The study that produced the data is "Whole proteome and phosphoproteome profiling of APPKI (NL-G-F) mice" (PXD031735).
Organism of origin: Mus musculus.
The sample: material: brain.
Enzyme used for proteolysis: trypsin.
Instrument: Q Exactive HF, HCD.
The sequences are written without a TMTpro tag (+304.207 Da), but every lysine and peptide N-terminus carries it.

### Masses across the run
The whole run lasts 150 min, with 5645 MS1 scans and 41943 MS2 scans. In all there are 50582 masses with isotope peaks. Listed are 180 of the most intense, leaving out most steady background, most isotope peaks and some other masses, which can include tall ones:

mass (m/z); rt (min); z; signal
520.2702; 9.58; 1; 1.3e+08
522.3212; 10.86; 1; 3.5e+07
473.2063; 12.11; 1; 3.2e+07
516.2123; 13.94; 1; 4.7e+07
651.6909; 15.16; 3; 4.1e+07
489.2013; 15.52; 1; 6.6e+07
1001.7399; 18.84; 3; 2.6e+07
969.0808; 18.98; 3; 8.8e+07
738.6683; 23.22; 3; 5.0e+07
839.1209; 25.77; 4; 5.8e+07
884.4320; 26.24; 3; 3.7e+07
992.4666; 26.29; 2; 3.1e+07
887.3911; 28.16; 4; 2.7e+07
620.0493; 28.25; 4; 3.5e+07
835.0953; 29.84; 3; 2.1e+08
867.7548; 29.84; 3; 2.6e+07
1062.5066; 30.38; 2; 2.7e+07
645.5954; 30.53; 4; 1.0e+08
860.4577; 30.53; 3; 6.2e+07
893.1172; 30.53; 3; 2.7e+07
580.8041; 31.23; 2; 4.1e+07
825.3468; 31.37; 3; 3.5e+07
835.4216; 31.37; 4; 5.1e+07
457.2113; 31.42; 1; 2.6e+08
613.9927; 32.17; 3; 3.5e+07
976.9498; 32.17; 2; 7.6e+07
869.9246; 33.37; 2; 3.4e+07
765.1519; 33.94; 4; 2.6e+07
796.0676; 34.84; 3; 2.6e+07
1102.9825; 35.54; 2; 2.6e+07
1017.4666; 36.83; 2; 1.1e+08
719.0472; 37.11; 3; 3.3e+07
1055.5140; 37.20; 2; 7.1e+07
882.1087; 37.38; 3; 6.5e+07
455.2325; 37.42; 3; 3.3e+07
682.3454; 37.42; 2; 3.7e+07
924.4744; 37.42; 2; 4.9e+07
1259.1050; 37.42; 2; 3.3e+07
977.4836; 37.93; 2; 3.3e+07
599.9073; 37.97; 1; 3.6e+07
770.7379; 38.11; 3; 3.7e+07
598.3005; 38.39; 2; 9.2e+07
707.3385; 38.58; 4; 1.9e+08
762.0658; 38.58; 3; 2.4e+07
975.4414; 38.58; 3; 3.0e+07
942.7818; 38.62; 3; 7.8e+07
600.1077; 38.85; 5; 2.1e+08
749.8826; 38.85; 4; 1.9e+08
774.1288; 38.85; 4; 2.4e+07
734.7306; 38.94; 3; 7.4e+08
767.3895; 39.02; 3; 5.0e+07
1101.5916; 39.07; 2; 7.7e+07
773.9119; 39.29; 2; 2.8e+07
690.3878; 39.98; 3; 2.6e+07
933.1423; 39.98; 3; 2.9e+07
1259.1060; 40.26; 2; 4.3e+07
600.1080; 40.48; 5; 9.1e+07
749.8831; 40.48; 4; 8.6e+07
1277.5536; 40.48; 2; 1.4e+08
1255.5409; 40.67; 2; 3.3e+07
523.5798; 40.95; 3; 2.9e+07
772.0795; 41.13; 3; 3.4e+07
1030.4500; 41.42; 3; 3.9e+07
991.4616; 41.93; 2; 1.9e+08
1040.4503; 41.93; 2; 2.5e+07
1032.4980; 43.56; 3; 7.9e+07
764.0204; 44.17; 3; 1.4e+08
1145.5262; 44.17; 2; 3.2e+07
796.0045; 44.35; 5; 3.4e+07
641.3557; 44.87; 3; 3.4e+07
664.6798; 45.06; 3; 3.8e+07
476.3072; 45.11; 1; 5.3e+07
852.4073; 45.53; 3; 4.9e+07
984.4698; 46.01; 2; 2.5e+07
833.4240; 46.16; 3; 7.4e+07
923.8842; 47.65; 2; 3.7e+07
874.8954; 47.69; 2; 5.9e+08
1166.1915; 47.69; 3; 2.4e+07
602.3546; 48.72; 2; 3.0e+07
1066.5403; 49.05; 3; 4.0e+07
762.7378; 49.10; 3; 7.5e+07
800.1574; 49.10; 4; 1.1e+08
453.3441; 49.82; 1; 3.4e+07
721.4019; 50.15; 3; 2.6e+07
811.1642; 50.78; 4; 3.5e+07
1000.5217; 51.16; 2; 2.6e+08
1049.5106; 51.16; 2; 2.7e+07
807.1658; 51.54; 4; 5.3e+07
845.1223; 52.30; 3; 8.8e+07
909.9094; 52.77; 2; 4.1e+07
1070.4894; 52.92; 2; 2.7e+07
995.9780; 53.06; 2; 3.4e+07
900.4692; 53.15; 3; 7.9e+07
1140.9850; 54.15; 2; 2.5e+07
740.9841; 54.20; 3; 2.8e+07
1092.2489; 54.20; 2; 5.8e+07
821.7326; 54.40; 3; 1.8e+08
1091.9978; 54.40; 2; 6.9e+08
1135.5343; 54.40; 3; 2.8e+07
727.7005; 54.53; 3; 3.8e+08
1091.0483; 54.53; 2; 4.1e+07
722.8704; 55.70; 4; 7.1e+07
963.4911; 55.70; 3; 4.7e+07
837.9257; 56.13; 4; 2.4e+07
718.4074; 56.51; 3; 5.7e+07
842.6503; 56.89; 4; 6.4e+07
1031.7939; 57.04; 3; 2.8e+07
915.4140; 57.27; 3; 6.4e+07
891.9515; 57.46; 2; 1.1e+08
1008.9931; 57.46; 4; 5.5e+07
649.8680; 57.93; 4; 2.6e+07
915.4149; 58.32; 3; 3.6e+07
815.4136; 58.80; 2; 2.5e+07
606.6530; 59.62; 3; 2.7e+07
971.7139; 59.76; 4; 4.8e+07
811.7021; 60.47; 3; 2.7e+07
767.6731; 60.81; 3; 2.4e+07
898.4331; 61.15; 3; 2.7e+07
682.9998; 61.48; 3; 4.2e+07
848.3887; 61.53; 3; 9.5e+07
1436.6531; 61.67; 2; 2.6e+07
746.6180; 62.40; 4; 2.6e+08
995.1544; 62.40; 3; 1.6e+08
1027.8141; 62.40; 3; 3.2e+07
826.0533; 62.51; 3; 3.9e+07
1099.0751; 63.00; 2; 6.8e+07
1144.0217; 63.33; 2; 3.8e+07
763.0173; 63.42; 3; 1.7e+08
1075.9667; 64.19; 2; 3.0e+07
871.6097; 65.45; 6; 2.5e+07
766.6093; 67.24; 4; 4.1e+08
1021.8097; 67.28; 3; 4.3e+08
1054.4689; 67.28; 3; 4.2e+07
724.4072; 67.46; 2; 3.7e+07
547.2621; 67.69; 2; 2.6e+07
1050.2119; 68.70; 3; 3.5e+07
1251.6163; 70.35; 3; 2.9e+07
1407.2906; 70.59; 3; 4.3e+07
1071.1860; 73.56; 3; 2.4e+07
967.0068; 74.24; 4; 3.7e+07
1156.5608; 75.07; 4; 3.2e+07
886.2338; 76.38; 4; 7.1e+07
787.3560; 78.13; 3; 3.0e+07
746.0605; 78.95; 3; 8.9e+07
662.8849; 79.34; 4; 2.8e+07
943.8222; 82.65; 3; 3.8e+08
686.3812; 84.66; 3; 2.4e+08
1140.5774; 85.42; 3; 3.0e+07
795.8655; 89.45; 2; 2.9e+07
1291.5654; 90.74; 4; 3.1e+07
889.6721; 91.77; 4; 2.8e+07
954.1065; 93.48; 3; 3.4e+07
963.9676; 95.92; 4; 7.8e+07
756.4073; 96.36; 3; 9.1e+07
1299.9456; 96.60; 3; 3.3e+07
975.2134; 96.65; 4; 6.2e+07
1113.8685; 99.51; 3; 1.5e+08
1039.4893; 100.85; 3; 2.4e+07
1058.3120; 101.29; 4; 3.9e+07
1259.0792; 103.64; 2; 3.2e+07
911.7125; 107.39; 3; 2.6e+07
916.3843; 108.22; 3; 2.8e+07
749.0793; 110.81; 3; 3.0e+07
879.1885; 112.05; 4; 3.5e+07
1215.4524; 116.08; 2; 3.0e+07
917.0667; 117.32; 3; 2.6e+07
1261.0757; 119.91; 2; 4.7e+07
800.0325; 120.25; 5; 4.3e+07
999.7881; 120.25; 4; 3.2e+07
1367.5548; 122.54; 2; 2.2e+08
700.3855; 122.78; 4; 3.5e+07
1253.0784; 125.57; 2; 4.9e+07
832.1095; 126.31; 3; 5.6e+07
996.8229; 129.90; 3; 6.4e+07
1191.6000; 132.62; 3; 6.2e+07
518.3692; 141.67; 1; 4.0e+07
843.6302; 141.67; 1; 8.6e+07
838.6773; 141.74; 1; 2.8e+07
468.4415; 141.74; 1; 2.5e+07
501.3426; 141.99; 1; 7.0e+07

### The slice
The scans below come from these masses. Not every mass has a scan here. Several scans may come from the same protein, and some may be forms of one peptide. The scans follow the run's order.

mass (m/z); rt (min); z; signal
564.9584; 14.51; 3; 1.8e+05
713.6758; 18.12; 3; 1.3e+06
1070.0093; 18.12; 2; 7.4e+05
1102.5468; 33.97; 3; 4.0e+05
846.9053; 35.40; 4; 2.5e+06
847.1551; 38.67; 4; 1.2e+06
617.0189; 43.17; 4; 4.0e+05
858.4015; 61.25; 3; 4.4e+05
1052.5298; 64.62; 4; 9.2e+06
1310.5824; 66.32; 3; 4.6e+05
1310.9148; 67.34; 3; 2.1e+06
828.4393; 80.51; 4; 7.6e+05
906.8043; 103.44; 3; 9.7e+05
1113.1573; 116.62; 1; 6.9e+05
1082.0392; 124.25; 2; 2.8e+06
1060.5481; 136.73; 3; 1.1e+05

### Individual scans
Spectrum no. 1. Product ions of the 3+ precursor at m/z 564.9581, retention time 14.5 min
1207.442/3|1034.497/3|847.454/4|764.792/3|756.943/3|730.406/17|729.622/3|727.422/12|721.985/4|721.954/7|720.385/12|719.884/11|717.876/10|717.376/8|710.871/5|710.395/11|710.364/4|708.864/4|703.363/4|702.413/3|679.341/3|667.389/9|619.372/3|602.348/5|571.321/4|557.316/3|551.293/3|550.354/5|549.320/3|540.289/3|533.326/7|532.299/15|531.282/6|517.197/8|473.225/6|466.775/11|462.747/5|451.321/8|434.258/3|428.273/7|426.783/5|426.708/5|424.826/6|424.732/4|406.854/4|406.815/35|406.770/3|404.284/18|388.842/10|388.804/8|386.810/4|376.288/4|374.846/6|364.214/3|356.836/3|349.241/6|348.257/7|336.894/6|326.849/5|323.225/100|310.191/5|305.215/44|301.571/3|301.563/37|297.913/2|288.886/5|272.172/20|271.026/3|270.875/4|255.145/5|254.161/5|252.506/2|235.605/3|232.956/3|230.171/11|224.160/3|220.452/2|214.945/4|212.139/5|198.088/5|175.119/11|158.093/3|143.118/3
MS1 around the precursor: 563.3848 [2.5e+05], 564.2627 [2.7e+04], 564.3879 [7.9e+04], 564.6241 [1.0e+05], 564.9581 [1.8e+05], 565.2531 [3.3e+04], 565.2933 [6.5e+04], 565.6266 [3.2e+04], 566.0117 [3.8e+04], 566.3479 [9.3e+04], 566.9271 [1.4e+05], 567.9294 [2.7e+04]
Annotated peaks:
  175.119 y1 +R
  272.172 y2 +P
  428.273 y3 +R
  557.316 y4 +E
  727.422 y6 +GI
  364.214 y6++
  404.284 b1 +V
  533.326 b2 +E
  158.093 y1-NH3
  254.161 y2-H2O
  255.145 y2-NH3
  540.289 y4-NH3
  710.395 y6-NH3
  847.454 y7-NH3
  531.282 y9-H3PO4++
  602.348 b3-H3PO4
  730.406 b4-H3PO4
  462.747 b6-H3PO4++
  376.288 a1
  305.215 cleaved tag
Suggested sequence: VES(ph)QHGIERPR via the M+1 peak (very high)
Protein: Protein piccolo (Pclo, Q9QYX7)

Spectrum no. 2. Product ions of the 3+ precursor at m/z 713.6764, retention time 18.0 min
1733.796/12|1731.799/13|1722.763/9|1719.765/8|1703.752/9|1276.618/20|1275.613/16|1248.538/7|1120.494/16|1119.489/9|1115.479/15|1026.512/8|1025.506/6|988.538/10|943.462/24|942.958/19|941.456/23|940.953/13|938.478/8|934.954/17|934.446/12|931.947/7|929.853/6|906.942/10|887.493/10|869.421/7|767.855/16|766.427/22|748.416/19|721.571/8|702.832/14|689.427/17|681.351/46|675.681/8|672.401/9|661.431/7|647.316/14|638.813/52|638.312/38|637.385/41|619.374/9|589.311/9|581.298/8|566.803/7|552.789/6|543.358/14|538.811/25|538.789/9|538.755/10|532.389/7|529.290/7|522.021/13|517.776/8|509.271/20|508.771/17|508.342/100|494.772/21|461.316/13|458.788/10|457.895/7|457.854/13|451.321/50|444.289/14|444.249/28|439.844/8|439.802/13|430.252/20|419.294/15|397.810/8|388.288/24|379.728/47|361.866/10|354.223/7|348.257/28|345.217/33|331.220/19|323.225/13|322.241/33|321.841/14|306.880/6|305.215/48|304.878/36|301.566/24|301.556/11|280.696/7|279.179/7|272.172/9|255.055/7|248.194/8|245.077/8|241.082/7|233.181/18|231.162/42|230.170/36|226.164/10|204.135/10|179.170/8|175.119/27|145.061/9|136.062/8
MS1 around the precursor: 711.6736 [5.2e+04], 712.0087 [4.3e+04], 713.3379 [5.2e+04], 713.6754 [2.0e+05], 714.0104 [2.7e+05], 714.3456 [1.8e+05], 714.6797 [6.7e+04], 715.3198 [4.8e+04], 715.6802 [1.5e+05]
Annotated peaks:
  451.321 y1 +K
  226.164 y1++
  508.342 y2 +G
  637.385 y3 +E
  766.427 y4 +E
  938.478 y6 +GD
  1025.506 y7 +S
  461.316 b1 +R
  231.162 b1++
  280.696 b2++ +V
  689.427 b3 +E
  345.217 b3++
  619.374 y3-H2O
  748.416 y4-H2O
  543.358 b2-NH3
  672.401 b3-NH3
  379.728 b4-H3PO4++
  887.493 b5-H3PO4
  444.249 b5-H3PO4++
  508.771 b6-H3PO4++
  1275.613 b9-H3PO4
  638.312 b9-H3PO4++
  702.832 b10-H3PO4++
  532.389 a2
  661.431 a3
  305.215 cleaved tag
  509.271 b6-H3PO4++ isotope
  638.813 b9-H3PO4++ isotope
  1026.512 y7 isotope
  1276.618 b9-H3PO4 isotope
Suggested sequence: RVES(ph)EESGDEEGK (very high)
Protein: Protein phosphatase 1 regulatory subunit 7 (Ppp1r7, Q3UM45)

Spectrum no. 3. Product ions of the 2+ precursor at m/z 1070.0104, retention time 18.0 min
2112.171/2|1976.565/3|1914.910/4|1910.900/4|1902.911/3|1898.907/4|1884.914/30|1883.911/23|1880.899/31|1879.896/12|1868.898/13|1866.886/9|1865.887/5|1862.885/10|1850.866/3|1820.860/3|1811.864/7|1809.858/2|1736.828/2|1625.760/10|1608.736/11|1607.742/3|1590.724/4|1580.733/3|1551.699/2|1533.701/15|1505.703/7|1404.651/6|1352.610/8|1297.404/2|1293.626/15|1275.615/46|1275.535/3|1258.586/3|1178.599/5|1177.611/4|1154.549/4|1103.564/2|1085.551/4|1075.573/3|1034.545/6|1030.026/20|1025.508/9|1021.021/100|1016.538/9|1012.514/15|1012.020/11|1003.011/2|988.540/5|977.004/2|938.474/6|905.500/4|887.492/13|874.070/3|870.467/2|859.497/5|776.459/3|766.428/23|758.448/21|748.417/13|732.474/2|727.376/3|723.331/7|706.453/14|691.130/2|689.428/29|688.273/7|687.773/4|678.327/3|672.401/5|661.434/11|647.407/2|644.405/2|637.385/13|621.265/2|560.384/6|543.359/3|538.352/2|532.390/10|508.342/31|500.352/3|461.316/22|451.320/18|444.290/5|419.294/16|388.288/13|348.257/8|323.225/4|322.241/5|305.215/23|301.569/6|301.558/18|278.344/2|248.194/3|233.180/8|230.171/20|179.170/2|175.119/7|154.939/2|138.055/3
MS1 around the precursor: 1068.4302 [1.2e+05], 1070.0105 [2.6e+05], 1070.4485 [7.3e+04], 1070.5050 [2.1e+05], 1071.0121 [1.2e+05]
The same neutral mass as scan 2, in a different charge state and at about the same time. Recurring here: that scan's b1, b3, y1, y2, y3, y4, y6 and y7.
Annotated peaks:
  451.320 y1 +K
  508.342 y2 +G
  637.385 y3 +E
  766.428 y4 +E
  938.474 y6 +GD
  1025.508 y7 +S
  1154.549 y8 +E
  461.316 b1 +R
  560.384 b2 +V
  689.428 b3 +E
  748.417 y4-H2O
  1352.610 y10-H3PO4
  1580.733 y12-H3PO4
  543.359 b2-NH3
  672.401 b3-NH3
  758.448 b4-H3PO4
  887.492 b5-H3PO4
  1016.538 b6-H3PO4
  1103.564 b7-H3PO4
  1275.615 b9-H3PO4
  1404.651 b10-H3PO4
  1533.701 b11-H3PO4
  1590.724 b12-H3PO4
  532.390 a2
  661.434 a3
  1021.021 precursor-H3PO4++
  305.215 cleaved tag
Suggested sequence: RVES(ph)EESGDEEGK (low); else RVESEES(ph)GDEEGK (low)
Protein: Protein phosphatase 1 regulatory subunit 7 (Ppp1r7, Q3UM45)

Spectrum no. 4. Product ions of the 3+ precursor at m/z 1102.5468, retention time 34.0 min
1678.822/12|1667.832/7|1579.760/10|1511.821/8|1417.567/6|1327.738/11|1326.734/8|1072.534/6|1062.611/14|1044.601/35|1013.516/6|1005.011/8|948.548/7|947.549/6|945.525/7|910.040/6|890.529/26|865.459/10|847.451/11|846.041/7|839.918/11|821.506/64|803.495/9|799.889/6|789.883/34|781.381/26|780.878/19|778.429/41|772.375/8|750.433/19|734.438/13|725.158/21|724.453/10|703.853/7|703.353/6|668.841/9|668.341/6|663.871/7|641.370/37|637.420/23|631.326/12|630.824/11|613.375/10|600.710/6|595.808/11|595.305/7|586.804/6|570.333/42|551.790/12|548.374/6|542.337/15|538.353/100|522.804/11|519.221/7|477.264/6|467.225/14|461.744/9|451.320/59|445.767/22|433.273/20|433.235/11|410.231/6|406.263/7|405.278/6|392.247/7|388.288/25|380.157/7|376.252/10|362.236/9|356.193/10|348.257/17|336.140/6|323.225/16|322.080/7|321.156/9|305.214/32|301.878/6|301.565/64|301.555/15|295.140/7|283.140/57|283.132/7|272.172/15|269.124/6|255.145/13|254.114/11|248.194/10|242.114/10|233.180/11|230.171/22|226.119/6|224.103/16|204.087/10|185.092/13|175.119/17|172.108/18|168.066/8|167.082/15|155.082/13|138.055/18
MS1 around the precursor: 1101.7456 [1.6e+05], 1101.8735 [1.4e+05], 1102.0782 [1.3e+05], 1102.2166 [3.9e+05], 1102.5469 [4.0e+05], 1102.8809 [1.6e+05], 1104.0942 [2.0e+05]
Annotated peaks:
  451.320 y1 +K
  538.353 y2 +S
  637.420 y3 +V
  724.453 y4 +S
  821.506 y5 +P
  1062.611 y8 +PGS
  362.236 b1 +G
  433.273 b2 +A
  570.333 b3 +H
  641.370 b4 +A
  778.429 b5 +H
  865.459 b6 +S
  433.235 b6++
  461.744 b7++ +G
  803.495 y5-H2O
  890.529 y6-H2O
  445.767 y6-H2O++
  947.549 y7-H2O
  1044.601 y8-H2O
  522.804 y8-H2O++
  1326.734 y11-H2O
  663.871 y11-H2O++
  847.451 b6-H2O
  551.790 b9-H3PO4++
  595.305 b10-H3PO4++
  630.824 b11-H3PO4++
  789.883 b15-H3PO4++
  1072.534 b21-H3PO4++
  405.278 a2
  542.337 a3
  613.375 a4
  750.433 a5
  155.082 int GP
  167.082 int PS-H2O
  185.092 int PS
  224.103 int SGP-H2O
  226.119 int QP
  242.114 int SGP
  283.140 int PGQ
  467.225 int PSPGQ
  305.214 cleaved tag
  595.808 b10-H3PO4++ isotope
  631.326 b11-H3PO4++ isotope
  948.548 y7-H2O isotope
  1327.738 y11-H2O isotope
Suggested sequence: GAHAHSGPT(ph)SAGSSSVPSPGQPGSPSVSK via the M+2 peak (low); else GAHAHSGPTSAGSSSVPSPGQPGS(ph)PSVSK via the M+2 peak (very low); else GAHAHSGPTS(ph)AGSSSVPSPGQPGSPSVSK via the M+2 peak (very low)
Protein: Protein piccolo (Pclo, Q9QYX7)

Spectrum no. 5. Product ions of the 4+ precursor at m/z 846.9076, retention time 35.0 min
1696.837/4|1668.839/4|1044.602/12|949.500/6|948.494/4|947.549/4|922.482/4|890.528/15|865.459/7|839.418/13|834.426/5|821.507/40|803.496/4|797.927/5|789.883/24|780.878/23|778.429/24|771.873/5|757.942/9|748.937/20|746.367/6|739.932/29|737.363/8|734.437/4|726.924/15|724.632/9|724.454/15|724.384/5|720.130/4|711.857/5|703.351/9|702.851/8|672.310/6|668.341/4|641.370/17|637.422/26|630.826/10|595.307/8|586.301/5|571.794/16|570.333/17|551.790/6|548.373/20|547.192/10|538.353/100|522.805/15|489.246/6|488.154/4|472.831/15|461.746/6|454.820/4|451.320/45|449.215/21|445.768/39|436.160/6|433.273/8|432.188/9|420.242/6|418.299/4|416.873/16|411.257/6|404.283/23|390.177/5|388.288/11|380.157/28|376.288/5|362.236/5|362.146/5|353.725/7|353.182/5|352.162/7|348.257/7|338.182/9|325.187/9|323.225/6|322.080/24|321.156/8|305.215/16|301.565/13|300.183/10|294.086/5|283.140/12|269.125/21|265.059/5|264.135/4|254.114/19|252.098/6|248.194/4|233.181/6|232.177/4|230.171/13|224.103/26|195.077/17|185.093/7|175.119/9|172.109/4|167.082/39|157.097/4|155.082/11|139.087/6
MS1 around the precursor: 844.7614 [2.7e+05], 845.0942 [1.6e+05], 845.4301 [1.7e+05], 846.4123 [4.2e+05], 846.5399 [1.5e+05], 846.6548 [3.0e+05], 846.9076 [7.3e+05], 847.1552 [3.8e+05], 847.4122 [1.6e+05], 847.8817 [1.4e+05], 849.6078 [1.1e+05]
Annotated peaks:
  451.320 y1 +K
  538.353 y2 +S
  637.422 y3 +V
  724.454 y4 +S
  821.507 y5 +P
  411.257 y5++
  571.794 y8++ +PGS(ph)
  362.236 b1 +G
  433.273 b2 +A
  570.333 b3 +H
  641.370 b4 +A
  778.429 b5 +H
  865.459 b6 +S
  922.482 b7 +G
  461.746 b7++
  353.725 y4-H2O++
  803.496 y5-H2O
  890.528 y6-H3PO4
  445.768 y6-H3PO4++
  947.549 y7-H3PO4
  1044.602 y8-H3PO4
  522.805 y8-H3PO4++
  551.790 b9-H3PO4++
  595.307 b10-H3PO4++
  630.826 b11-H3PO4++
  702.851 b13-H3PO4++
  746.367 b14-H3PO4++
  789.883 b15-H3PO4++
  839.418 b16-H3PO4++
  155.082 int GP
  157.097 int PS-CO
  167.082 int PS-H2O
  185.093 int PS
  265.059 int S(ph)P
  283.140 int PGQ
  322.080 int PGS(ph)
  305.215 cleaved tag
  703.351 b13-H3PO4++ isotope
Suggested sequence: GAHAHSGPT(ph)SAGSSSVPSPGQPGS(ph)PSVSK via the M+1 peak (high); else GAHAHSGPTS(ph)AGSSSVPSPGQPGS(ph)PSVSK via the M+1 peak (very low)
Protein: Protein piccolo (Pclo, Q9QYX7)

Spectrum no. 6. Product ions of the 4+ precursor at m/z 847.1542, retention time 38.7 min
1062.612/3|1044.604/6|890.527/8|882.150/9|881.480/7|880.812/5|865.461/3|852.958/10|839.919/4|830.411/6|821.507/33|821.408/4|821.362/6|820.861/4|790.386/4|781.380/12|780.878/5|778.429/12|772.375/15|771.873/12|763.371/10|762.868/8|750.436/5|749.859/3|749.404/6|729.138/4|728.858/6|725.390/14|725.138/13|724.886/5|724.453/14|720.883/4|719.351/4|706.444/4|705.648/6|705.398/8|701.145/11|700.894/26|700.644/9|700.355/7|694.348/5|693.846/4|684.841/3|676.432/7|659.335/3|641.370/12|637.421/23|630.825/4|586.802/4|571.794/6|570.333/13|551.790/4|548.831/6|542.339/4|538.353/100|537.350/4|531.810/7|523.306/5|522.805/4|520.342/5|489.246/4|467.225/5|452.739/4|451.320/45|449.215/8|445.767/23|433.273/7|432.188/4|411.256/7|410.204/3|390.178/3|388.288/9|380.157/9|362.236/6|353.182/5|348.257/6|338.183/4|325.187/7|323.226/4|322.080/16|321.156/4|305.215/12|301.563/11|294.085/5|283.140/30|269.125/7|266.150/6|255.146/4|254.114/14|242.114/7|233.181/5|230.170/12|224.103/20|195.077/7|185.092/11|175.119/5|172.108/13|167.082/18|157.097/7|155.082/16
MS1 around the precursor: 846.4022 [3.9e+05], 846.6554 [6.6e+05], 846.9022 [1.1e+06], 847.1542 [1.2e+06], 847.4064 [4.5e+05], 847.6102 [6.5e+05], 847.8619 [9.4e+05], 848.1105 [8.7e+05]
Annotated peaks:
  451.320 y1 +K
  538.353 y2 +S
  637.421 y3 +V
  724.453 y4 +S
  821.507 y5 +P
  411.256 y5++
  571.794 y8++ +PGS(ph)
  362.236 b1 +G
  433.273 b2 +A
  570.333 b3 +H
  641.370 b4 +A
  778.429 b5 +H
  520.342 y2-H2O
  706.444 y4-H2O
  890.527 y6-H3PO4
  445.767 y6-H3PO4++
  1044.604 y8-H3PO4
  522.805 y8-H3PO4++
  452.739 b7-H3PO4++
  551.790 b9-H3PO4++
  630.825 b11-H3PO4++
  659.335 b12-H3PO4++
  542.339 a3
  750.436 a5
  224.103 int SPG-H2O
  242.114 int SPG
  283.140 int PGQ
  322.080 int S(ph)GP
  467.225 int PSPGQ
  305.215 cleaved tag
  523.306 y8-H3PO4++ isotope
Suggested sequence: GAHAHS(ph)GPTSAGSSSVPSPGQPGS(ph)PSVSK via the M+2 peak (very low); else GAHAHSGPT(ph)SAGSSSVPSPGQPGS(ph)PSVSK via the M+2 peak (very low); else GAHAHSGPTS(ph)AGSSSVPSPGQPGS(ph)PSVSK via the M+2 peak (very low)
Protein: Protein piccolo (Pclo, Q9QYX7), if the peptide is right

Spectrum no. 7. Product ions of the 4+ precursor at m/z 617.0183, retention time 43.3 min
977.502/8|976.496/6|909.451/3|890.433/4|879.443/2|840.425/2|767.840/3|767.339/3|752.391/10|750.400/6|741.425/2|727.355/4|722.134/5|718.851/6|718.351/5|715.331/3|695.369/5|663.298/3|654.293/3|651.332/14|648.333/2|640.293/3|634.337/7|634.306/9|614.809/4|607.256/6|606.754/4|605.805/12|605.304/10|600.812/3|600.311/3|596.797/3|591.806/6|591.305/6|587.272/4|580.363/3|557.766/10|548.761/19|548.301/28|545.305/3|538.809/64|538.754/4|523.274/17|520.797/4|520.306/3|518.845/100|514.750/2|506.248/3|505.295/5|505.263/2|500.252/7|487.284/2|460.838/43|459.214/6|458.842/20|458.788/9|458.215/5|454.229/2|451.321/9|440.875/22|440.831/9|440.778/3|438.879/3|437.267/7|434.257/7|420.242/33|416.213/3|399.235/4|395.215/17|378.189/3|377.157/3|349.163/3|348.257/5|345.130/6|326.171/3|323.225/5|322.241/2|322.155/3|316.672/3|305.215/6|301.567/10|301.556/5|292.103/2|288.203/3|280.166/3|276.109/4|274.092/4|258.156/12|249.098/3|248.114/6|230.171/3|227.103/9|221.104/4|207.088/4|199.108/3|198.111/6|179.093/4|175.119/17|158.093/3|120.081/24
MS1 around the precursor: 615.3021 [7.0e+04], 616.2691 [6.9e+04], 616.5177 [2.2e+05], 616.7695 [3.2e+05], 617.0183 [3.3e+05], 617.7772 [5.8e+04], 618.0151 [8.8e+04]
Annotated peaks:
  175.119 y1 +R
  322.155 y2 +M(ox)
  459.214 y3 +H
  587.272 y4 +Q
  715.331 y5 +Q
  420.242 b1 +D
  548.301 b2 +Q
  695.369 b3 +F
  752.391 b4 +G
  158.093 y1-NH3
  258.156 y2-CH4SO
  395.215 y3-CH4SO
  523.274 y4-CH4SO
  651.332 y5-CH4SO
  750.400 y6-CH4SO
  879.443 y7-CH4SO
  976.496 y8-CH4SO
  606.754 b8-H3PO4++
  663.298 b9-H3PO4++
  520.306 a2
  120.081 immonium F
  305.215 cleaved tag
  607.256 b8-H3PO4++ isotope
  977.502 y8-CH4SO isotope
Suggested sequence: DQFGSS(ph)HS(ph)LPEVQQHM(ox)R via the M+2 peak (low); else DQFGS(ph)S(ph)HSLPEVQQHM(ox)R via the M+2 peak (very low); else DQFGS(ph)SHS(ph)LPEVQQHM(ox)R via the M+2 peak (very low)
Protein: Protein piccolo (Pclo, Q9QYX7)

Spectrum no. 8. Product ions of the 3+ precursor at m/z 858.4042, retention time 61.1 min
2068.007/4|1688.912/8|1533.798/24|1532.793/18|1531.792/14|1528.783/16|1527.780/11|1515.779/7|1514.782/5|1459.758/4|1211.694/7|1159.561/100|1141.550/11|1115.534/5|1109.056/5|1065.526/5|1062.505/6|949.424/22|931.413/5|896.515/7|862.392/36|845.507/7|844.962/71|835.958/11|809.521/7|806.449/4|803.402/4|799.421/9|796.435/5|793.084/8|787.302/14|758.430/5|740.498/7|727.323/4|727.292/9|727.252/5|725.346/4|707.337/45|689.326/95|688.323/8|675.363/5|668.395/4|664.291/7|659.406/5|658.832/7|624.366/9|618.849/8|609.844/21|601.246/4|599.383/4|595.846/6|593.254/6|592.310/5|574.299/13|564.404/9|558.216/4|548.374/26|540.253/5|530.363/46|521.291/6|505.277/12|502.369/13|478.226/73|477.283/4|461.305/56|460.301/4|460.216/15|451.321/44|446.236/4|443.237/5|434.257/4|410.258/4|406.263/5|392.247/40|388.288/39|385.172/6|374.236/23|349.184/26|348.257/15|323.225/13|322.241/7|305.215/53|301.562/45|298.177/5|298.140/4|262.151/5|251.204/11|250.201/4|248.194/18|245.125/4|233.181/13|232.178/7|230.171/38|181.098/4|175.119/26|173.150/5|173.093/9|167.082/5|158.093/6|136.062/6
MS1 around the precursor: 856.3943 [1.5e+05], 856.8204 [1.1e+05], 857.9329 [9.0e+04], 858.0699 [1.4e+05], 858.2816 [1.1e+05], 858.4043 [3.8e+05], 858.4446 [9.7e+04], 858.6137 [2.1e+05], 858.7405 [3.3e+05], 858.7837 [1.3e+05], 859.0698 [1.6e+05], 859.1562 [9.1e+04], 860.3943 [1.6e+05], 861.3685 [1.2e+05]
Annotated peaks:
  175.119 y1 +R
  262.151 y2 +S
  349.184 y3 +S
  478.226 y4 +E
  593.254 y5 +D
  664.291 y6 +A
  862.392 y8 +PT
  949.424 y9 +S
  1062.505 y10 +L
  1159.561 y11 +P
  796.435 y12++ +K
  1688.912 y13 +P
  844.962 y13++
  158.093 y1-NH3
  245.125 y2-NH3
  460.216 y4-H2O
  931.413 y9-H2O
  1141.550 y11-H2O
  835.958 y13-H2O++
  505.277 b2-H3PO4
  787.302 b4-H3PO4
  658.832 b6-H3PO4++
  298.177 int PLS
  385.172 int PTAD
  601.246 int PTADES
  740.498 int PKPL
  305.215 cleaved tag
Suggested sequence: S(ph)MS(ph)DPKPLSPTADESSR (very high)
Protein: Protein piccolo (Pclo, Q9QYX7)

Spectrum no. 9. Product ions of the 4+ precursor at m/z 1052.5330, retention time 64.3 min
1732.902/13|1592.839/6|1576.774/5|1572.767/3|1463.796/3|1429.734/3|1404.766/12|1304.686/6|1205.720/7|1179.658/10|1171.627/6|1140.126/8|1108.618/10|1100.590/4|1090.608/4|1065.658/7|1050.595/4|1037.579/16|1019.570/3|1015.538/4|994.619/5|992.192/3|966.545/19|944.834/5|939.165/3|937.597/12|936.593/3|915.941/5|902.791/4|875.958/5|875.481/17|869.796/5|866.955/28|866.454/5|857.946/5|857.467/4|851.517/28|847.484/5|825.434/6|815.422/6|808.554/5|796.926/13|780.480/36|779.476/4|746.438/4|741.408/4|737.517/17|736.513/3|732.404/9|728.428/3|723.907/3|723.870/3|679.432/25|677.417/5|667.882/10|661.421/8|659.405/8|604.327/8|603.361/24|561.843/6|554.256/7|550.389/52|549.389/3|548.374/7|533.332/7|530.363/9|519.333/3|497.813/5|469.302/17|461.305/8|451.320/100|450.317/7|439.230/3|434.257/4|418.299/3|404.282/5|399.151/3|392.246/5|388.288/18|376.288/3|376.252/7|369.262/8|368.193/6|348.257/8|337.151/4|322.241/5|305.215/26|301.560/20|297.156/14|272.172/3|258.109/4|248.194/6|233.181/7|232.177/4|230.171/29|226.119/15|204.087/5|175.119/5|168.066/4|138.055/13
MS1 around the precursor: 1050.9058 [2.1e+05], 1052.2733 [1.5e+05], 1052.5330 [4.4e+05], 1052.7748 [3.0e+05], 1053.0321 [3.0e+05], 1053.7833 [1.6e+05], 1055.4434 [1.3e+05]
Annotated peaks:
  451.320 y1 +K
  550.389 y2 +V
  679.432 y3 +E
  780.480 y4 +T
  851.517 y5 +A
  966.545 y6 +D
  1037.579 y7 +A
  1108.618 y8 +A
  1179.658 y9 +A
  1404.766 y11 +PQ
  1140.126 y16++
  737.517 b1 +K
  369.262 b1++
  808.554 b2 +A
  937.597 b3 +E
  469.302 b3++
  994.619 b4 +G
  497.813 b4++
  1065.658 b5 +A
  533.332 b5++
  561.843 b6++ +G
  661.421 y3-H2O
  1019.570 y7-H2O
  1090.608 y8-H2O
  1205.720 b7-H3PO4
  603.361 b7-H3PO4++
  667.882 b8-H3PO4++
  1463.796 b9-H3PO4
  732.404 b9-H3PO4++
  1592.839 b10-H3PO4
  796.926 b10-H3PO4++
  825.434 b11-H3PO4++
  915.941 b12-H3PO4++
  226.119 int PQ
  258.109 int AEG
  297.156 int PQA
  368.193 int PQAA
  439.230 int PQAAA
  530.363 int PK
  554.256 int PQAAAD
  659.405 int PKE
  746.438 int PKES
  875.481 int PKESE
  305.215 cleaved tag
Suggested sequence: KAEGAGT(ph)EEEGT(ph)PKESEPQAAADATEVK (high); else KAEGAGT(ph)EEEGTPKES(ph)EPQAAADATEVK (very low)
Protein: Brain acid soluble protein 1 (Basp1, Q91XV3)

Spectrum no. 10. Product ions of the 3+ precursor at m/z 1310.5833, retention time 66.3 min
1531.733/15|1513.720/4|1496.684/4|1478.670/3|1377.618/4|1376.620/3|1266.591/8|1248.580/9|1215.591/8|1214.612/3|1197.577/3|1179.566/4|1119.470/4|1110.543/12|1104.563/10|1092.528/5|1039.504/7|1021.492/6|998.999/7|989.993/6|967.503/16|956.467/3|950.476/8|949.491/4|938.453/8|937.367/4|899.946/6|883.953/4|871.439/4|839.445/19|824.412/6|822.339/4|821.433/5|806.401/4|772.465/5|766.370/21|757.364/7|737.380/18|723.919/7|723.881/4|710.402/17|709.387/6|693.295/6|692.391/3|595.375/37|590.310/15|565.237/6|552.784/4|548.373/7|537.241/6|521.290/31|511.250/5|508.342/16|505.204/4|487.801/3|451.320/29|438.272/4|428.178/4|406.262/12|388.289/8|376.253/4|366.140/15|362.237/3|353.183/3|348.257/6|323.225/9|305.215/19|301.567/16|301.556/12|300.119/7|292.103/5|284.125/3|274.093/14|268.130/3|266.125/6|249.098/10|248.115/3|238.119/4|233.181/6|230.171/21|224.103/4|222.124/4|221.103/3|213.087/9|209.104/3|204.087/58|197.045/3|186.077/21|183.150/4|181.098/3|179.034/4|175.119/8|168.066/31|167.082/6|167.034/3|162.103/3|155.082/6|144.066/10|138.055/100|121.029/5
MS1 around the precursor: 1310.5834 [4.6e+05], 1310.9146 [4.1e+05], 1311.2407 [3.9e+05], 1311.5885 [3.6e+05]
Annotated peaks:
  451.320 y1 +K
  508.342 y2 +G
  595.375 y3 +S
  710.402 y4 +D
  839.445 y5 +E
  967.503 y6 +Q
  1104.563 y7 +H
  552.784 y7++
  1531.733 y11
  766.370 y11++
  871.439 y13++ +PL
  899.946 y14++ +G
  950.476 y15++ +T
  998.999 y16++ +P
  406.262 b1 +T
  521.290 b2 +D
  692.391 y4-H2O
  821.433 y5-H2O
  949.491 y6-H2O
  1214.612 y8-H2O
  1215.591 y8-NH3
  1513.720 y11-H2O
  757.364 y11-H2O++
  989.993 y16-H2O++
  590.310 b3-H3PO4
  737.380 b4-H3PO4
  824.412 b5-H3PO4
  938.453 b6-H3PO4
  1039.504 b7-H3PO4
  1119.470 b7-H2O
  1110.543 b8-H3PO4
  1197.577 b9-H3PO4
  1496.684 b12-H3PO4
  284.125 int PDA
  300.119 int SPD
  353.183 int PTGP
  428.178 int PSDQ
  565.237 int PSDQH
  693.295 int PSDQHQ
  305.215 cleaved tag
Suggested sequence: TDS(ph)FSNTASSPDATS(ph)PTGPLPSDQHQEDSGK (low); else TDS(ph)FSNTASSPDATSPT(ph)GPLPSDQHQEDSGK (very low); else TDS(ph)FSNTASS(ph)PDATSPTGPLPSDQHQEDSGK (very low); else TDSFS(ph)NTASSPDATS(ph)PTGPLPSDQHQEDSGK (very low)
Protein: Rho GTPase-activating protein 25 (Arhgap25, Q8BYW1), if the peptide is right

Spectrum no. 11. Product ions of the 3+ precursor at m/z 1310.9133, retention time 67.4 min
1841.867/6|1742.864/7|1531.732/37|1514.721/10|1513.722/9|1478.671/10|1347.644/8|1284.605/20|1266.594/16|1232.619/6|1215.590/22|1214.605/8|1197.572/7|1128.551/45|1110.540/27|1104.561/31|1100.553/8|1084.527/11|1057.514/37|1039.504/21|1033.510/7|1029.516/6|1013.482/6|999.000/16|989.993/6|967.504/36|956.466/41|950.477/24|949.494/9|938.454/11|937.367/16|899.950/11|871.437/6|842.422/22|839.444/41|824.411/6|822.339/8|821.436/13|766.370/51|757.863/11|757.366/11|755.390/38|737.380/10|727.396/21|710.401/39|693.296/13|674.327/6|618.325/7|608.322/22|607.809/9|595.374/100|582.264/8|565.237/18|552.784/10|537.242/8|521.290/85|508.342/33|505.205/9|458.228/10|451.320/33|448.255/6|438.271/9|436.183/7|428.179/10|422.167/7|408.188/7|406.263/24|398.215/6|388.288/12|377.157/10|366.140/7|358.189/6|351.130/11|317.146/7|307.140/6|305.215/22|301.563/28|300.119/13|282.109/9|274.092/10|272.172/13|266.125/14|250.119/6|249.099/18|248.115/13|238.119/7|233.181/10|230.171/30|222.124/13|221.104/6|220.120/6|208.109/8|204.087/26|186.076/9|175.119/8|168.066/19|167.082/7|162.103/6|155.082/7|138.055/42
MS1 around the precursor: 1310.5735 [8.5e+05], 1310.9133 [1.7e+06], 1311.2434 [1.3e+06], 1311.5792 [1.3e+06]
Annotated peaks:
  451.320 y1 +K
  508.342 y2 +G
  595.374 y3 +S
  710.401 y4 +D
  839.444 y5 +E
  967.504 y6 +Q
  1104.561 y7 +H
  552.784 y7++
  1232.619 y8 +Q
  1347.644 y9 +D
  674.327 y9++
  1531.732 y11 +PS
  766.370 y11++
  871.437 y13++ +PL
  899.950 y14++ +G
  950.477 y15++ +T
  999.000 y16++ +P
  406.263 b1 +T
  521.290 b2 +D
  608.322 b3 +S
  755.390 b4 +F
  842.422 b5 +S
  956.466 b6 +N
  1057.514 b7 +T
  1128.551 b8 +A
  1215.590 b9 +S
  821.436 y5-H2O
  949.494 y6-H2O
  1214.605 y8-H2O
  607.809 y8-H2O++
  1513.722 y11-H2O
  757.366 y11-H2O++
  757.863 y11-NH3++
  989.993 y16-H2O++
  1033.510 y17-H3PO4++
  737.380 b4-H2O
  824.411 b5-H2O
  938.454 b6-H2O
  1039.504 b7-H2O
  1110.540 b8-H2O
  1197.572 b9-H2O
  1284.605 b10-H3PO4
  727.396 a4
  1029.516 a7
  1100.553 a8
  155.082 int GP
  266.125 int QH
  282.109 int PSD-H2O
  300.119 int PSD
  428.179 int PSDQ
  436.183 int SFSN
  565.237 int PSDQH
  693.296 int PSDQHQ
  305.215 cleaved tag
  1514.721 y11-H2O isotope
Suggested sequence: TDSFSNTASS(ph)PDATS(ph)PTGPLPSDQHQEDSGK via the M+1 peak (low); else TDSFSNTASSPDAT(ph)S(ph)PTGPLPSDQHQEDSGK via the M+1 peak (very low); else TDSFSNTAS(ph)SPDATS(ph)PTGPLPSDQHQEDSGK via the M+1 peak (very low); else TDSFSNTASS(ph)PDATSPT(ph)GPLPSDQHQEDSGK via the M+1 peak (very low)
Protein: Rho GTPase-activating protein 25 (Arhgap25, Q8BYW1)

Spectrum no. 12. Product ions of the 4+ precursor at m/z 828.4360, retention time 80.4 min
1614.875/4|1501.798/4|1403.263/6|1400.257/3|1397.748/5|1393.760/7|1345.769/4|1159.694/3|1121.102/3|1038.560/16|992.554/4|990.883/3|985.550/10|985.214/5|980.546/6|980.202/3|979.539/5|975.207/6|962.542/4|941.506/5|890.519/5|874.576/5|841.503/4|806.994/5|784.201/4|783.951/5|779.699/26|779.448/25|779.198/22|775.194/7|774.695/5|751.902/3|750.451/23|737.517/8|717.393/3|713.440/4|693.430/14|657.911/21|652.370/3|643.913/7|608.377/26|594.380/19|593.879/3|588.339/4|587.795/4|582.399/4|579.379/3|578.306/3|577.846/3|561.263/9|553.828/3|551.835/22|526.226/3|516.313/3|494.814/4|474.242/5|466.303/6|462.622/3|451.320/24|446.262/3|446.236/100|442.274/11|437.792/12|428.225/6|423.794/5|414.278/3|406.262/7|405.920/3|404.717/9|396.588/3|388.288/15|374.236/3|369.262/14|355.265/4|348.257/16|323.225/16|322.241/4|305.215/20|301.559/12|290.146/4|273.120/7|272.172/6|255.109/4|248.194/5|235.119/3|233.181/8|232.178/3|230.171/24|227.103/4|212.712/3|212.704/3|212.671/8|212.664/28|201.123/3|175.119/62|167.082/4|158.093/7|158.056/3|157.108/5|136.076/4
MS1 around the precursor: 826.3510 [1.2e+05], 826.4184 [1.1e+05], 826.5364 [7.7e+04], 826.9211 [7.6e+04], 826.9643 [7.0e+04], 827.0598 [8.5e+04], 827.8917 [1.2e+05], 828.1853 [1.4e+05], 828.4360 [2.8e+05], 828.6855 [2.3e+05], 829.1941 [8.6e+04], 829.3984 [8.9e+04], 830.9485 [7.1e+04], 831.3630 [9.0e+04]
Annotated peaks:
  175.119 y1 +R
  290.146 y2 +D
  446.236 y4 +GV
  561.263 y5 +D
  553.828 y7++ +LK
  737.517 b1 +K
  369.262 b1++
  874.576 b2 +H
  437.792 b2++
  466.303 b3++ +G
  494.814 b4++ +G
  551.835 b6++ +GG
  608.377 b7++ +I
  405.920 b7+++
  657.911 b8++ +V
  693.430 b9++ +A
  462.622 b9+++
  750.451 b10++ +N
  806.994 b11++ +L
  157.108 y1-H2O
  158.093 y1-NH3
  273.120 y2-NH3
  428.225 y4-H2O
  588.339 y8-H3PO4++
  652.370 y9-H3PO4++
  841.503 b12-H3PO4++
  1501.798 b20-H2O++
  305.215 cleaved tag
Suggested sequence: KHGGGGIVANLS(ph)EQS(ph)LKDGVDR via the M+1 peak (very high)
Protein: Protein phosphatase 1 regulatory subunit 7 (Ppp1r7, Q3UM45)

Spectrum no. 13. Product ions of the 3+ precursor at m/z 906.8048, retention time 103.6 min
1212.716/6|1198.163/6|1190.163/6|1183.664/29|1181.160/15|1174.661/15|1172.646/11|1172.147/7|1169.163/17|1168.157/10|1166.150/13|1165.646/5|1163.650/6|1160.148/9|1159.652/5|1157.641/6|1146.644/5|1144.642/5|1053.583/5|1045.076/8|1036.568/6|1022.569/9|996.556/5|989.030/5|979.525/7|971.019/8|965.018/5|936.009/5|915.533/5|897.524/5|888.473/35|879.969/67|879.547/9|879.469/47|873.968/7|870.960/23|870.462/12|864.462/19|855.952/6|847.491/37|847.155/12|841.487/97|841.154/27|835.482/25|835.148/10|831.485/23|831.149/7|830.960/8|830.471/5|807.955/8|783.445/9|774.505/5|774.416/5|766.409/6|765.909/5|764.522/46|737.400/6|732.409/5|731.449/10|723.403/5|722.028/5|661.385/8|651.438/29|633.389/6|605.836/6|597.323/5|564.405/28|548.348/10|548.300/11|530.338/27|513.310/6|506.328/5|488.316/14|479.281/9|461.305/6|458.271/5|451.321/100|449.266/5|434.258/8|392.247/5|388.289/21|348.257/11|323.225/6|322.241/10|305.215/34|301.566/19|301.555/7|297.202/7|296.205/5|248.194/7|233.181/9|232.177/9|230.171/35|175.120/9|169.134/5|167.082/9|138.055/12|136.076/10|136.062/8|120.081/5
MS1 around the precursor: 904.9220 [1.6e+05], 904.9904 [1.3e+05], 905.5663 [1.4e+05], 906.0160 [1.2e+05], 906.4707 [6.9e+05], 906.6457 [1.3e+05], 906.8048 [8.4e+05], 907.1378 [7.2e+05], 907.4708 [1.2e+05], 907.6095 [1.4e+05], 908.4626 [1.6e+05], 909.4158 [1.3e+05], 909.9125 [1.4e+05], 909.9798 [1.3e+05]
Annotated peaks:
  451.321 y1 +K
  564.405 y2 +I
  651.438 y3 +S
  764.522 y4 +L
  879.547 y5 +D
  1212.716 y8 +YGL
  392.247 b1 +S
  548.348 b2 +R
  530.338 b2-H2O
  479.281 b6-H3PO4++
  136.076 immonium Y
  305.215 cleaved tag
Suggested sequence: SRPSS(ph)RPS(ph)SVYGLDLSIK via the M+1 peak (very low); else SRPSS(ph)RPSS(ph)VYGLDLSIK via the M+1 peak (very low); else SRPS(ph)SRPS(ph)SVYGLDLSIK via the M+1 peak (very low); else SRPS(ph)SRPSS(ph)VYGLDLSIK via the M+1 peak (very low)
Protein: Protein piccolo (Pclo, Q9QYX7), if the peptide is right

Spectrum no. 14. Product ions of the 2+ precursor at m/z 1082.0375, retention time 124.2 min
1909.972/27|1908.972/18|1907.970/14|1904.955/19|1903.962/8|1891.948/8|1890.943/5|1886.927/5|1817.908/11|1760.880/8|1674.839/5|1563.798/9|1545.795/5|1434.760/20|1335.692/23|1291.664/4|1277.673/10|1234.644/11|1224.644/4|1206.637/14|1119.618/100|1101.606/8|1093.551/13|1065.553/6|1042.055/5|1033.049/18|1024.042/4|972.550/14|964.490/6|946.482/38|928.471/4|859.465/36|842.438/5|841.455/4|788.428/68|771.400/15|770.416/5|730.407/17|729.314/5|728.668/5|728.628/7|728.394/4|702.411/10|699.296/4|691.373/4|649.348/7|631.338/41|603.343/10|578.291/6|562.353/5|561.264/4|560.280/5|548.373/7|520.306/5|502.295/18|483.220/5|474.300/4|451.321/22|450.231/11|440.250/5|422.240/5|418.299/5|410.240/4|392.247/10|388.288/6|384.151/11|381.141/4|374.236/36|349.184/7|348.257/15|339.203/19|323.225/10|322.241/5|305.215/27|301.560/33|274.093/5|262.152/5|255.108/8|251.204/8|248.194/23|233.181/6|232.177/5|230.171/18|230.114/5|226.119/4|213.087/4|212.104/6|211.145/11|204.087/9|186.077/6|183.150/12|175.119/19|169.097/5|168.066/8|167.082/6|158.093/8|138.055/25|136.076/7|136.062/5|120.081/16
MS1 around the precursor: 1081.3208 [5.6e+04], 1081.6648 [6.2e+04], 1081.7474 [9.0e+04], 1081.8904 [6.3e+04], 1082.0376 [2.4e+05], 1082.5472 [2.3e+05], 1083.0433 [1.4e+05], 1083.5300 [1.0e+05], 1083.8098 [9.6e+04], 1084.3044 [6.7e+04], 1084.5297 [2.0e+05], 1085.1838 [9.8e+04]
Annotated peaks:
  175.119 y1 +R
  262.152 y2 +S
  349.184 y3 +S
  450.231 y4 +T
  578.291 y5 +Q
  691.373 y6 +L
  788.428 y7 +P
  859.465 y8 +A
  972.550 y9 +L
  1119.618 y10 +F
  1234.644 y11 +D
  1335.692 y12 +T
  1434.760 y13 +V
  1563.798 y14 +E
  729.314 b3 +S(ph)QE
  158.093 y1-NH3
  560.280 y5-H2O
  561.264 y5-NH3
  770.416 y7-H2O
  771.400 y7-NH3
  841.455 y8-H2O
  842.438 y8-NH3
  1101.606 y10-H2O
  1545.795 y14-H2O
  1674.839 y15-NH3
  502.295 b2-H3PO4
  631.338 b3-H3PO4
  730.407 b4-H3PO4
  946.482 b6-H3PO4
  1093.551 b7-H3PO4
  1206.637 b8-H3PO4
  1277.673 b9-H3PO4
  1033.049 precursor-H3PO4++
  169.097 int AP
  183.150 int PL-CO
  211.145 int PL
  212.104 int QT-H2O
  230.114 int QT
  339.203 int PLQ
  410.240 int APLQ
  440.250 int PLQT
  120.081 immonium F
  305.215 cleaved tag
Suggested sequence: S(ph)QEVTDFLAPLQTSSR (very high)
Protein: Protein piccolo (Pclo, Q9QYX7)

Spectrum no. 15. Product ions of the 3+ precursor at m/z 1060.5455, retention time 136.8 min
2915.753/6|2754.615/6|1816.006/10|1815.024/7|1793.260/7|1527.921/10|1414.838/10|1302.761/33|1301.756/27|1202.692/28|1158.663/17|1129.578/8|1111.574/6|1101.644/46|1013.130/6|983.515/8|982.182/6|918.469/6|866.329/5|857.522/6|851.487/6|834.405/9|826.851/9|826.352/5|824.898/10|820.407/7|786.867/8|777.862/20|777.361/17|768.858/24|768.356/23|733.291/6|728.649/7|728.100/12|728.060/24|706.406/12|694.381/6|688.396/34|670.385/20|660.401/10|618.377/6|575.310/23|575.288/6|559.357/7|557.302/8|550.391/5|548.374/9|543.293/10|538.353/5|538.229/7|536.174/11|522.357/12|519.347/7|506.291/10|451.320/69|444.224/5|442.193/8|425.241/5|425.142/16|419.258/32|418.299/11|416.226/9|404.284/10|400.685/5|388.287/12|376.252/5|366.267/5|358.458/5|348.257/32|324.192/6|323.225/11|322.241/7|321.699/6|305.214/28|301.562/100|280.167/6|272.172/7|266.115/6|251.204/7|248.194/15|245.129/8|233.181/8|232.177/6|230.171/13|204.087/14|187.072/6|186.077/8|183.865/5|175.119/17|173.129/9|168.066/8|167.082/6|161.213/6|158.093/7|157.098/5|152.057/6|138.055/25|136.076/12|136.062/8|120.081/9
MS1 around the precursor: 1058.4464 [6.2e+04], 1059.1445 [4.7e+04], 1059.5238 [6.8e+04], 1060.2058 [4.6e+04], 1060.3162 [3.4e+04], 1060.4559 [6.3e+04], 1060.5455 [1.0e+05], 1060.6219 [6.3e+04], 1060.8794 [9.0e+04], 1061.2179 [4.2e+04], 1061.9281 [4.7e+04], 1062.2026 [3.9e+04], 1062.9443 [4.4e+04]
Annotated peaks:
  175.119 y1 +R
  559.357 y5
  857.522 y8 +AQV
  1101.644 y10 +PF
  1202.692 y11 +T
  1301.756 y12 +V
  1414.838 y13 +I
  1527.921 y14 +L
  419.258 b1 +N
  506.291 b2 +S
  706.406 b4 +SL
  826.352 b12++
  158.093 y1-NH3
  575.310 b3-H2O
  688.396 b4-H2O
  1129.578 b8-H3PO4
  777.361 b12-H3PO4++
  425.142 int HGDD
  444.224 int PFAQ
  543.293 int PFAQV
  120.081 immonium F
  305.214 cleaved tag
  777.862 b12-H3PO4++ isotope
  826.851 b12++ isotope
  1302.761 y12 isotope
Suggested sequence: NSSLPS(ph)EQHGDDLIVTPFAQVLASLR via the M+1 peak (high); else NSS(ph)LPSEQHGDDLIVTPFAQVLASLR via the M+1 peak (very low)
Protein: Phosphodiesterase (Pde4b, B1AWC9)

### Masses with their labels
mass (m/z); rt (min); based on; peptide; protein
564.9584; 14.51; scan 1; VES(ph)QHGIERPR via the M+1 peak; Pclo
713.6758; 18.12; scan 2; RVES(ph)EESGDEEGK; Ppp1r7
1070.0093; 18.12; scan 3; RVES(ph)EESGDEEGK (site uncertain); Ppp1r7
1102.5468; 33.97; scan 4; GAHAHSGPT(ph)SAGSSSVPSPGQPGSPSVSK via the M+2 peak (site uncertain); Pclo
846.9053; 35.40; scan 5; GAHAHSGPT(ph)SAGSSSVPSPGQPGS(ph)PSVSK via the M+1 peak (site uncertain); Pclo
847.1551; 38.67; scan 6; GAHAHS(ph)GPTSAGSSSVPSPGQPGS(ph)PSVSK via the M+2 peak (only a guess); Pclo, if the peptide is right
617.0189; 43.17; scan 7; DQFGSS(ph)HS(ph)LPEVQQHM(ox)R via the M+2 peak (site uncertain); Pclo
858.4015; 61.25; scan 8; S(ph)MS(ph)DPKPLSPTADESSR; Pclo
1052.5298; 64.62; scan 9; KAEGAGT(ph)EEEGT(ph)PKESEPQAAADATEVK (site uncertain); Basp1
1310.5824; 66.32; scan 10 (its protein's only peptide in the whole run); TDS(ph)FSNTASSPDATS(ph)PTGPLPSDQHQEDSGK (only a guess); Arhgap25, if the peptide is right (rests on one peptide)
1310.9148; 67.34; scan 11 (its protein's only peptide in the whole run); TDSFSNTASS(ph)PDATS(ph)PTGPLPSDQHQEDSGK via the M+1 peak (site uncertain); Arhgap25 (rests on one peptide)
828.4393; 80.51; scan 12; KHGGGGIVANLS(ph)EQS(ph)LKDGVDR via the M+1 peak; Ppp1r7
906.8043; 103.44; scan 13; SRPSS(ph)RPS(ph)SVYGLDLSIK via the M+1 peak (only a guess); Pclo, if the peptide is right
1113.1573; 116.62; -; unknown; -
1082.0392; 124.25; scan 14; S(ph)QEVTDFLAPLQTSSR; Pclo
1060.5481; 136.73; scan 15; NSSLPS(ph)EQHGDDLIVTPFAQVLASLR via the M+1 peak (site uncertain); Pde4b

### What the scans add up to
- Scans 1, 4, 5, 7, 8 and 14: 5 peptides of Protein piccolo (Pclo, Q9QYX7). These scans cover residues 3608-3624, 3775-3785, 4016-4031, 4318-4334 and 4575-4603 of its 5068 residues. Scans 6 and 13 may belong here too.
- Scans 2, 3 and 12: 2 peptides of Protein phosphatase 1 regulatory subunit 7 (Ppp1r7, Q3UM45). These scans cover residues 21-55 of its 361 residues.